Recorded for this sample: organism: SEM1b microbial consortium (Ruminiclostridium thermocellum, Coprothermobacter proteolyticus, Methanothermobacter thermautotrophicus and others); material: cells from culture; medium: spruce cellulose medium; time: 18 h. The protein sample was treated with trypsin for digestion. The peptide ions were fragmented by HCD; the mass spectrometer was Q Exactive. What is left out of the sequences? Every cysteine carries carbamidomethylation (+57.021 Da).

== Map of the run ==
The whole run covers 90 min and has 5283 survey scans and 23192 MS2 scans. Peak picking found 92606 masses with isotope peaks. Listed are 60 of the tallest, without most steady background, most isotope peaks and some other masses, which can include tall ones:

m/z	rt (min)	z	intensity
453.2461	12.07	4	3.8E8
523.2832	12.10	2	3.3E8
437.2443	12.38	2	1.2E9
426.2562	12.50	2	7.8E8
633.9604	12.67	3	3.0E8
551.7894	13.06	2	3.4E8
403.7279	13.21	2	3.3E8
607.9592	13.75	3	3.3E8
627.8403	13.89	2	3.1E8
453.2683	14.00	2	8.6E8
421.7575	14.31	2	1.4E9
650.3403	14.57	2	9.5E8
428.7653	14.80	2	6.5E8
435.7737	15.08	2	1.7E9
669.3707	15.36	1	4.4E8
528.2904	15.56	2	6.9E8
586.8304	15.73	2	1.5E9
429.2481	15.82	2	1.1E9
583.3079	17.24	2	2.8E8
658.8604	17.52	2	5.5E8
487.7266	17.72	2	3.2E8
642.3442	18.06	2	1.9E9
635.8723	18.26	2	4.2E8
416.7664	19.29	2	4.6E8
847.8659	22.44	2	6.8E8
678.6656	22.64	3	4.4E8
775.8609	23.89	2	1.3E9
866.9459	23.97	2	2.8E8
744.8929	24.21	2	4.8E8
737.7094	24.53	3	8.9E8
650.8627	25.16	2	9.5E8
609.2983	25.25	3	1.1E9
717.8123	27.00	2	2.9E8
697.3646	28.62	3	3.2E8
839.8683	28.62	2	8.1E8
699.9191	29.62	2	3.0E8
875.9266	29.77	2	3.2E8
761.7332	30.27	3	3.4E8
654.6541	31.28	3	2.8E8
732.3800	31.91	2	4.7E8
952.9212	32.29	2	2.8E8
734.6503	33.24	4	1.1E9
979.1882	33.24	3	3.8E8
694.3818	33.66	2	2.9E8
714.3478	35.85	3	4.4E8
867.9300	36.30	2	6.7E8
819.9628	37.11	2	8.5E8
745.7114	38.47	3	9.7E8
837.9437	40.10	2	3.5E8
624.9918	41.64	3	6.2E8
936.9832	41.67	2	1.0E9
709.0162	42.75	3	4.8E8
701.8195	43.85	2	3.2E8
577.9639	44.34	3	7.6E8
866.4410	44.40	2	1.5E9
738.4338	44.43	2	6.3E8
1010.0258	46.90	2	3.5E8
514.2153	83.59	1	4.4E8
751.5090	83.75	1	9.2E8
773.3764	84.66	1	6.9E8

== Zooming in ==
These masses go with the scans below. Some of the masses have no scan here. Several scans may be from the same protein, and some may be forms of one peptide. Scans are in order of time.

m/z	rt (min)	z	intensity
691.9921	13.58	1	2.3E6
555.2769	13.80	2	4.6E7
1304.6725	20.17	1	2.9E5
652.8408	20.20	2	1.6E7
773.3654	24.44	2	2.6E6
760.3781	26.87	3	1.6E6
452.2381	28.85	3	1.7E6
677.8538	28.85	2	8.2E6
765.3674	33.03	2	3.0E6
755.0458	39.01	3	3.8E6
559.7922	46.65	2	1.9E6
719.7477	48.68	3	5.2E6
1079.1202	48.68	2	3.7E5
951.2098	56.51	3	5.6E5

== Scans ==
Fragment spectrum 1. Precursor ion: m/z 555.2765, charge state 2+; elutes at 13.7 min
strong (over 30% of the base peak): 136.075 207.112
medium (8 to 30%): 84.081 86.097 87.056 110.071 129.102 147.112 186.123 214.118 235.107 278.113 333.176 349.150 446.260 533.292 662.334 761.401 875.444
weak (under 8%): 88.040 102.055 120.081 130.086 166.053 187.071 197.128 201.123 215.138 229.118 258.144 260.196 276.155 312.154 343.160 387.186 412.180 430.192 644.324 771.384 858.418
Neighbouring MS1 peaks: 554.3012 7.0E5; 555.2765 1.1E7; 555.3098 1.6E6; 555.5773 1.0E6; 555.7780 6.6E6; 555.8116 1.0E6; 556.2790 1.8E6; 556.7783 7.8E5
Explained peaks: 147.112 -> y1; 276.155 -> y2; 333.176 -> y3; 446.260 -> y4; 533.292 -> y5; 662.334 -> y6; 761.401 -> y7; 875.444 -> y8; 235.107 -> b2; 349.150 -> b3; 129.102 -> y1-H2O; 130.086 -> y1-NH3; 258.144 -> y2-H2O; 644.324 -> y6-H2O; 858.418 -> y8-NH3; 207.112 -> a2; 186.123 -> NV-CO internal; 187.071 -> GE internal; 201.123 -> SL internal; 214.118 -> NV internal; 229.118 -> VE internal; 278.113 -> YN internal; 343.160 -> NVE internal; 387.186 -> ESLG internal; 430.192 -> NVES internal; 84.081 -> K-NH3 immonium; 86.097 -> L/I immonium; 87.056 -> N immonium; 102.055 -> E immonium; 136.075 -> Y immonium
Call: AYNVESLGEK
Chance of being right: 0.99
From: UDP-N-acetylmuramoyl-tripeptide--D-alanyl-D-alanine ligase (murF, A3DE30, Acetivibrio thermocellus)

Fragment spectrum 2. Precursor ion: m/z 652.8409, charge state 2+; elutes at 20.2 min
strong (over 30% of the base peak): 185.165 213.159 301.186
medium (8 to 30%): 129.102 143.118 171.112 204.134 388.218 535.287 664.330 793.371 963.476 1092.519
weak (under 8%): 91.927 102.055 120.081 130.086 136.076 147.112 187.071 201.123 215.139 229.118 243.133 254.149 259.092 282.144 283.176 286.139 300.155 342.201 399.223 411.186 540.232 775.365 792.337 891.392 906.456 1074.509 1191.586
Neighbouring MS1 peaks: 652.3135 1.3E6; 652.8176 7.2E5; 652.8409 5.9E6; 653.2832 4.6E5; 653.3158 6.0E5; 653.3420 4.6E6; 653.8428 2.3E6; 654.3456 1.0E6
Explained peaks: 147.112 -> y1; 204.134 -> y2; 301.186 -> y3; 388.218 -> y4; 535.287 -> y5; 664.330 -> y6; 793.371 -> y7; 906.456 -> y8; 963.476 -> y9; 1092.519 -> y10; 1191.586 -> y11; 213.159 -> b2; 342.201 -> b3; 399.223 -> b4; 129.102 -> y1-H2O; 130.086 -> y1-NH3; 283.176 -> y3-H2O; 775.365 -> y7-H2O; 1074.509 -> y10-H2O; 185.165 -> a2; 143.118 -> GI-CO internal; 171.112 -> GI internal; 187.071 -> EG internal; 201.123 -> VE-CO internal; 215.139 -> IE-CO internal; 229.118 -> VE internal; 243.133 -> IE internal; 259.092 -> EE internal; 282.144 -> EGI-H2O internal; 286.139 -> VEG internal; 300.155 -> EGI internal; 102.055 -> E immonium; 120.081 -> F immonium
Call: IVEGIEEFSPGK
Chance of being right: 0.99
From: UDP-N-acetylmuramoyl-tripeptide--D-alanyl-D-alanine ligase (murF, A3DE30, Acetivibrio thermocellus)

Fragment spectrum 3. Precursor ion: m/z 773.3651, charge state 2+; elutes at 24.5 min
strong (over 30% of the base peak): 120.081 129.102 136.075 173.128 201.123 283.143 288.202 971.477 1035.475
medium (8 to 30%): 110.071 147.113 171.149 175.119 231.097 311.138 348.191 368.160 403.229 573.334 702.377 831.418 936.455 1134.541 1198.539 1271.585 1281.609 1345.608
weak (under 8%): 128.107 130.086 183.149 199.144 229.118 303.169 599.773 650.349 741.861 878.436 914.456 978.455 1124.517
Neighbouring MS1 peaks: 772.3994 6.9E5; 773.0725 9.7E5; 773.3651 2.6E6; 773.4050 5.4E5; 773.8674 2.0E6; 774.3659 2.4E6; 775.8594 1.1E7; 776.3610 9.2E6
Explained peaks: 175.119 -> y1; 288.202 -> y2; 403.229 -> y3; 573.334 -> y5; 702.377 -> y6; 831.418 -> y7; 978.455 -> y8; 1035.475 -> y9; 1198.539 -> y10; 599.773 -> y10 2+; 1345.608 -> y11; 201.123 -> b2; 348.191 -> b3; 914.456 -> y8-CH4SO; 971.477 -> y9-CH4SO; 1134.541 -> y10-CH4SO; 1281.609 -> y11-CH4SO; 173.128 -> a2; 229.118 -> LD internal; 283.143 -> FY-CO internal; 311.138 -> FY internal; 368.160 -> FYG internal; 120.081 -> F immonium; 136.075 -> Y immonium
Call: TVFYGM(+15.99)EEGLDLR
Chance of being right: 0.99
From: UDP-N-acetylmuramoyl-tripeptide--D-alanyl-D-alanine ligase (murF, A3DE30, Acetivibrio thermocellus)

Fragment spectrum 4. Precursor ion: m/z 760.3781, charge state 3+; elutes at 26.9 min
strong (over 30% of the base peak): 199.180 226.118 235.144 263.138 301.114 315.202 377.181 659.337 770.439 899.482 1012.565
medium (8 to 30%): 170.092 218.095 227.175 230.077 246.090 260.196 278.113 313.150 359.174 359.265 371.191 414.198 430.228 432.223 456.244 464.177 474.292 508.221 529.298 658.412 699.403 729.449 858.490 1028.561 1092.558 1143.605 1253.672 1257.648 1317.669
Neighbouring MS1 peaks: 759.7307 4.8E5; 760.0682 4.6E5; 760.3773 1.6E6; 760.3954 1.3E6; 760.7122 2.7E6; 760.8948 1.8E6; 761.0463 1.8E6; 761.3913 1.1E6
Explained peaks: 260.196 -> y2; 359.265 -> y3; 474.292 -> y4; 658.412 -> y6; 729.449 -> y7; 858.490 -> y8; 1092.558 -> y10; 1317.669 -> y12; 659.337 -> y12 2+; 227.175 -> b2; 456.244 -> b4; 1028.561 -> y10-CH4SO; 1253.672 -> y12-CH4SO; 199.180 -> a2; 301.114 -> NDA internal; 313.150 -> SPQ internal; 371.191 -> AAID internal; 414.198 -> INDA internal; 464.177 -> NDAY internal
Call: IINDAYNASPQSM(+15.99)EAAIDVLK
Chance of being right: 0.99
From: UDP-N-acetylmuramoyl-tripeptide--D-alanyl-D-alanine ligase (murF, A3DE30, Acetivibrio thermocellus)

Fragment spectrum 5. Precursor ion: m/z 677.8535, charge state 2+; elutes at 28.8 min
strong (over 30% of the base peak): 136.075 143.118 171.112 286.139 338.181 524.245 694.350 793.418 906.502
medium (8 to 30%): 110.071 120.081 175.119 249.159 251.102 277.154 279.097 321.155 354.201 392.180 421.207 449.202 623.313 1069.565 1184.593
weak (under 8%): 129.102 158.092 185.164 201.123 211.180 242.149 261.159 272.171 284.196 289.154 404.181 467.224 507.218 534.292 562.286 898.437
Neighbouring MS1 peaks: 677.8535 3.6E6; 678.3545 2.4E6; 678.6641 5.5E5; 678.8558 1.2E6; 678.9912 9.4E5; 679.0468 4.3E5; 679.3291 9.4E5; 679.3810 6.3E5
Explained peaks: 175.119 -> y1; 338.181 -> y2; 467.224 -> y3; 524.245 -> y4; 623.313 -> y5; 694.350 -> y6; 793.418 -> y7; 906.502 -> y8; 1069.565 -> y9; 1184.593 -> y10; 171.112 -> b2; 286.139 -> b3; 449.202 -> b4; 562.286 -> b5; 158.092 -> y1-NH3; 321.155 -> y2-NH3; 507.218 -> y4-NH3; 143.118 -> a2; 421.207 -> a4; 534.292 -> a5; 249.159 -> YI-CO internal; 251.102 -> DY-CO internal; 277.154 -> YI internal; 279.097 -> DY internal; 284.196 -> IVA internal; 392.180 -> IDY internal; 136.075 -> Y immonium
Call: GIDYIVAVGEYR
Chance of being right: 0.99
From: UDP-N-acetylmuramoyl-tripeptide--D-alanyl-D-alanine ligase (murF, A3DE30, Acetivibrio thermocellus)

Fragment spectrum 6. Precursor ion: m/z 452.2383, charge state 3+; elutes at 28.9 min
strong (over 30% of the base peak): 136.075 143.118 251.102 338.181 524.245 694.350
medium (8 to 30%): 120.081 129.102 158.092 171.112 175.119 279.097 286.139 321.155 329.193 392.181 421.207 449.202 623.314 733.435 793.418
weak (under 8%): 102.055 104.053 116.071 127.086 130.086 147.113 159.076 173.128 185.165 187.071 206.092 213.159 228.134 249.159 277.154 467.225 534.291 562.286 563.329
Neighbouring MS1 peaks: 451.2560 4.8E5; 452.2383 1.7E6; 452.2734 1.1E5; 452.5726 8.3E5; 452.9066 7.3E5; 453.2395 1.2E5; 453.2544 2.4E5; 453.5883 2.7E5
The same neutral mass as scan 5, in a different charge state and at about the same time. Shared peaks include that scan's b5, y1, y2, y3, y4, y5, y6 and y7.
Explained peaks: 175.119 -> y1; 338.181 -> y2; 467.225 -> y3; 524.245 -> y4; 623.314 -> y5; 694.350 -> y6; 793.418 -> y7; 171.112 -> b2; 286.139 -> b3; 449.202 -> b4; 562.286 -> b5; 158.092 -> y1-NH3; 321.155 -> y2-NH3; 143.118 -> a2; 421.207 -> a4; 534.291 -> a5; 159.076 -> GE-CO internal; 185.165 -> IV-CO internal; 187.071 -> GE internal; 213.159 -> IV internal; 228.134 -> AVG internal; 249.159 -> YI-CO internal; 251.102 -> DY-CO internal; 277.154 -> YI internal; 279.097 -> DY internal; 392.181 -> IDY internal; 102.055 -> E immonium; 136.075 -> Y immonium
Call: GIDYIVAVGEYR
Chance of being right: 0.99
From: UDP-N-acetylmuramoyl-tripeptide--D-alanyl-D-alanine ligase (murF, A3DE30, Acetivibrio thermocellus)

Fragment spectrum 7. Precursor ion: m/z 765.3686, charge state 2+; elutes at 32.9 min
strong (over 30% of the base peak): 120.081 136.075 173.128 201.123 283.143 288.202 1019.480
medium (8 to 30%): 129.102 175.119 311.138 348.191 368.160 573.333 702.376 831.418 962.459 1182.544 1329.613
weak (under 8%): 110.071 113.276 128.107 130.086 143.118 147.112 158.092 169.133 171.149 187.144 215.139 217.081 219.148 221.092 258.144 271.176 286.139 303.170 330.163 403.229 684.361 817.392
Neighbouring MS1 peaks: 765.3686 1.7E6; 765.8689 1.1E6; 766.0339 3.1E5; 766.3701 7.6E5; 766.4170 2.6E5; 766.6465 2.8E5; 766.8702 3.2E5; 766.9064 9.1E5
Compared with scan 3, the neutral mass is about 15.99 Da lighter. Shared peaks include that scan's b2, b3, y1, y2, y3, y5, y6 and y7. Moved by the same mass: scan 3's y8 to 962.459, y9 to 1019.480, y10 to 1182.544, y11 to 1329.613.
Explained peaks: 175.119 -> y1; 288.202 -> y2; 403.229 -> y3; 573.333 -> y5; 702.376 -> y6; 831.418 -> y7; 962.459 -> y8; 1019.480 -> y9; 1182.544 -> y10; 1329.613 -> y11; 201.123 -> b2; 348.191 -> b3; 158.092 -> y1-NH3; 271.176 -> y2-NH3; 684.361 -> y6-H2O; 173.128 -> a2; 221.092 -> YG internal; 283.143 -> FY-CO internal; 286.139 -> GLD internal; 311.138 -> FY internal; 368.160 -> FYG internal; 120.081 -> F immonium; 136.075 -> Y immonium
Call: TVFYGMEEGLDLR
Chance of being right: 0.99
From: UDP-N-acetylmuramoyl-tripeptide--D-alanyl-D-alanine ligase (murF, A3DE30, Acetivibrio thermocellus)

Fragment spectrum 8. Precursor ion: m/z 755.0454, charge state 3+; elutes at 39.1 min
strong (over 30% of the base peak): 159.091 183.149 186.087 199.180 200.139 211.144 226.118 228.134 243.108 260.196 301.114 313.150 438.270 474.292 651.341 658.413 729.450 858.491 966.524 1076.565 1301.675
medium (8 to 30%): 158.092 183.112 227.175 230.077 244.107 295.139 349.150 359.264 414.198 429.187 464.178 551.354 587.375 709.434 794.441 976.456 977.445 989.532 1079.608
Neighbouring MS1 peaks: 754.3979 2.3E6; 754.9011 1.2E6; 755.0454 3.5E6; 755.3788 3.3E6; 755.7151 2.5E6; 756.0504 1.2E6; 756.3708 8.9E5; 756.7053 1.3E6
Against scan 4, the neutral mass is about 16.00 Da lighter. The peaks in common include scan 4's b2, y2, y3, y4, y6, y7 and y8. Moved by the same mass, divided by the ion's charge: that scan's y10 to 1076.565, y12 to 1301.675, y12 2+ to 651.341.
Explained peaks: 260.196 -> y2; 359.264 -> y3; 474.292 -> y4; 587.375 -> y5; 658.413 -> y6; 729.450 -> y7; 858.491 -> y8; 989.532 -> y9; 1076.565 -> y10; 1301.675 -> y12; 651.341 -> y12 2+; 227.175 -> b2; 199.180 -> a2; 295.139 -> SPQ-H2O internal; 301.114 -> NDA internal; 313.150 -> SPQ internal; 349.150 -> AYN internal; 414.198 -> INDA internal; 464.178 -> NDAY internal
Call: IINDAYNASPQSMEAAIDVLK
Chance of being right: 0.99
From: UDP-N-acetylmuramoyl-tripeptide--D-alanyl-D-alanine ligase (murF, A3DE30, Acetivibrio thermocellus)
Probable co-eluting peptide: NAGWLTAAAALASYK [z=2] - 186.087 -> b2; 243.108 -> b3; 429.187 -> b4; 794.441 -> y8; 966.524 -> y10; 1079.608 -> y11

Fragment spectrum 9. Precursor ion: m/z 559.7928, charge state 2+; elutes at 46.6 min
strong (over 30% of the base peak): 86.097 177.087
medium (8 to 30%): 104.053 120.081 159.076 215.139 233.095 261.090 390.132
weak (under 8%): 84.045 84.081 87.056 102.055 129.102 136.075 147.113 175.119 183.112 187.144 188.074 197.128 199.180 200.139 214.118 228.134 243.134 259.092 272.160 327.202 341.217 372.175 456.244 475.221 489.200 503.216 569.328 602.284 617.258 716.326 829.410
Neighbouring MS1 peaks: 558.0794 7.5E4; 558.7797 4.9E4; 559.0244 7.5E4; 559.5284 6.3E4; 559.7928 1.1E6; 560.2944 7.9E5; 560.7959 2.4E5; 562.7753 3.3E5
Explained peaks: 177.087 -> y2; 261.090 -> b2; 390.132 -> b3; 503.216 -> b4; 602.284 -> b5; 716.326 -> b6; 829.410 -> b7; 159.076 -> y2-H2O; 272.160 -> y3-H2O; 233.095 -> a2; 475.221 -> a4; 187.144 -> LT-CO internal; 197.128 -> LT-H2O internal; 200.139 -> NI-CO internal; 214.118 -> VN internal; 215.139 -> LT internal; 228.134 -> NI internal; 243.134 -> EI internal; 259.092 -> EE internal; 327.202 -> IVN internal; 341.217 -> NIL internal; 372.175 -> EEI internal; 456.244 -> EIVN internal; 84.045 -> E-H2O immonium; 86.097 -> L/I immonium; 87.056 -> N immonium; 102.055 -> E immonium; 104.053 -> M immonium
Call: MEEIVNILTG
Chance of being right: 0.95
From: UDP-N-acetylmuramoyl-tripeptide--D-alanyl-D-alanine ligase (murF, A3DE30, Acetivibrio thermocellus)

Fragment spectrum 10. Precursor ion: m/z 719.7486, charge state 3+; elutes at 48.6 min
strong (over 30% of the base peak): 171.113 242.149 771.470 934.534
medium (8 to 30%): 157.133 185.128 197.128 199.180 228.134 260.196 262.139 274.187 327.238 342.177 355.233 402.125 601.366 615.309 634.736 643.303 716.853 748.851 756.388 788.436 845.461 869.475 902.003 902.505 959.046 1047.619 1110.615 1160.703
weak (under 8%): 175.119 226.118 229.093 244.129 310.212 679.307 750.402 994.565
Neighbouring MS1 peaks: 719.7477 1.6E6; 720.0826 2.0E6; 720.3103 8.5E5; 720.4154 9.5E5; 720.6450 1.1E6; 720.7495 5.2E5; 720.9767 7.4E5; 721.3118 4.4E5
Explained peaks: 260.196 -> y2; 601.366 -> y5; 771.470 -> y7; 934.534 -> y8; 1047.619 -> y9; 1160.703 -> y10; 788.436 -> y14 2+; 845.461 -> y15 2+; 902.003 -> y16 2+; 171.113 -> b2; 242.149 -> b3; 355.233 -> b4; 1110.615 -> b11; 327.238 -> a4; 157.133 -> LA-CO internal; 185.128 -> LA internal; 228.134 -> LN internal; 229.093 -> NN internal; 244.129 -> DK internal; 342.177 -> LNN internal; 402.125 -> NGDD internal; 902.505 -> y16 2+ isotope
Call: GLAILNGDDKLLYGLNNLLK
Chance of being right: 0.99
From: UDP-N-acetylmuramoyl-tripeptide--D-alanyl-D-alanine ligase (murF, A3DE30, Acetivibrio thermocellus)

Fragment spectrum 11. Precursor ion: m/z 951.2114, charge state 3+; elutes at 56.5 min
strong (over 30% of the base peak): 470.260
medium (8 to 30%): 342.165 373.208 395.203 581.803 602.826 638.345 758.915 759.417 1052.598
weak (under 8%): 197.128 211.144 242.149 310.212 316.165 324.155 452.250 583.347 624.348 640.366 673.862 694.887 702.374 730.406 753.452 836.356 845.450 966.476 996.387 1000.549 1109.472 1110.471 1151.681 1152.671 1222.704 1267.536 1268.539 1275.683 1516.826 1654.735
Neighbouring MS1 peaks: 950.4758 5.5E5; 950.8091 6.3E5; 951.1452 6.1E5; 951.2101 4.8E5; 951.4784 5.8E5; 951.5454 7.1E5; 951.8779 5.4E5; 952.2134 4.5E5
Explained peaks: 373.208 -> y3; 470.260 -> y4; 583.347 -> y5; 640.366 -> y6; 753.452 -> y7; 1052.598 -> y10; 1222.704 -> y12; 211.144 -> b2; 310.212 -> b3; 602.826 -> b11 2+; 1275.683 -> b12; 638.345 -> b12 2+; 694.887 -> b13 2+; 730.406 -> b14 2+; 1516.826 -> b15; 758.915 -> b15 2+; 452.250 -> y4-H2O; 197.128 -> PV internal; 242.149 -> LAG internal; 324.155 -> PPE internal; 759.417 -> b15 2+ isotope
Call: IPVPGIHNVYNALAGIAVGIELGIPPEK
Chance of being right: 0.99
From: UDP-N-acetylmuramoyl-tripeptide--D-alanyl-D-alanine ligase (murF, A3DE30, Acetivibrio thermocellus)

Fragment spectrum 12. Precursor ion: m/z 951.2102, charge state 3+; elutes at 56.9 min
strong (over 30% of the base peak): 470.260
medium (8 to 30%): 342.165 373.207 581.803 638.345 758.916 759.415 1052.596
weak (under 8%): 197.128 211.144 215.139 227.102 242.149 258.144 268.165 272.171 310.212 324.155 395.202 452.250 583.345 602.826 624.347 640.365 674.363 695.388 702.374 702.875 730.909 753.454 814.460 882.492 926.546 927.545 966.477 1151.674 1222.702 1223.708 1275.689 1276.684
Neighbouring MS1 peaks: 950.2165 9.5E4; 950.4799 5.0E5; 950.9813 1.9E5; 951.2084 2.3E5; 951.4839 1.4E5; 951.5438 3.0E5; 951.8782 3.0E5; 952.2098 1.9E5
Same precursor as scan 11 and at about the same time. The peaks in common include scan 11's b15 2+, y3, y4, y5, y6, y7, y10 and y12.
Explained peaks: 373.207 -> y3; 470.260 -> y4; 583.345 -> y5; 640.365 -> y6; 753.454 -> y7; 882.492 -> y8; 1052.596 -> y10; 1151.674 -> y11; 1222.702 -> y12; 211.144 -> b2; 310.212 -> b3; 927.545 -> b9; 602.826 -> b11 2+; 1275.689 -> b12; 638.345 -> b12 2+; 758.916 -> b15 2+; 258.144 -> y2-H2O; 452.250 -> y4-H2O; 197.128 -> PV internal; 227.102 -> PE internal; 242.149 -> LAG internal; 268.165 -> PGI internal; 324.155 -> PPE internal; 759.415 -> b15 2+ isotope; 1223.708 -> y12 isotope
Call: IPVPGIHNVYNALAGIAVGIELGIPPEK
Chance of being right: 0.99
From: UDP-N-acetylmuramoyl-tripeptide--D-alanyl-D-alanine ligase (murF, A3DE30, Acetivibrio thermocellus)

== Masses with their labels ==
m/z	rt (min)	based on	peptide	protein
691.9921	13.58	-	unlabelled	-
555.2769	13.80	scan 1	AYNVESLGEK	murF
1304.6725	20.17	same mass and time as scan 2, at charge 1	IVEGIEEFSPGK	murF
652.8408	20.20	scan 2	IVEGIEEFSPGK	murF
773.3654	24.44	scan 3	TVFYGM(+15.99)EEGLDLR	murF
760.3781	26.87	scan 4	IINDAYNASPQSM(+15.99)EAAIDVLK	murF
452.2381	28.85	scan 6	GIDYIVAVGEYR	murF
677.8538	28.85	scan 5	GIDYIVAVGEYR	murF
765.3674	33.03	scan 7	TVFYGMEEGLDLR	murF
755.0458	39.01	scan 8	IINDAYNASPQSMEAAIDVLK	murF
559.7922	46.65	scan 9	MEEIVNILTG	murF
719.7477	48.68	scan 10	GLAILNGDDKLLYGLNNLLK	murF
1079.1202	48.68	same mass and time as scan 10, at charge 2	GLAILNGDDKLLYGLNNLLK	murF
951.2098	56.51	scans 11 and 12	IPVPGIHNVYNALAGIAVGIELGIPPEK	murF

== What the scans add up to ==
- Scans 1, 2, 3, 4, 5, 6, 7, 8, 9, 10, 11 and 12: 8 peptides of UDP-N-acetylmuramoyl-tripeptide--D-alanyl-D-alanine ligase (murF, A3DE30, Acetivibrio thermocellus). These scans cover residues 217-236, 239-261, 278-317, 330-350, 387-398 and 448-457 of its 457 residues.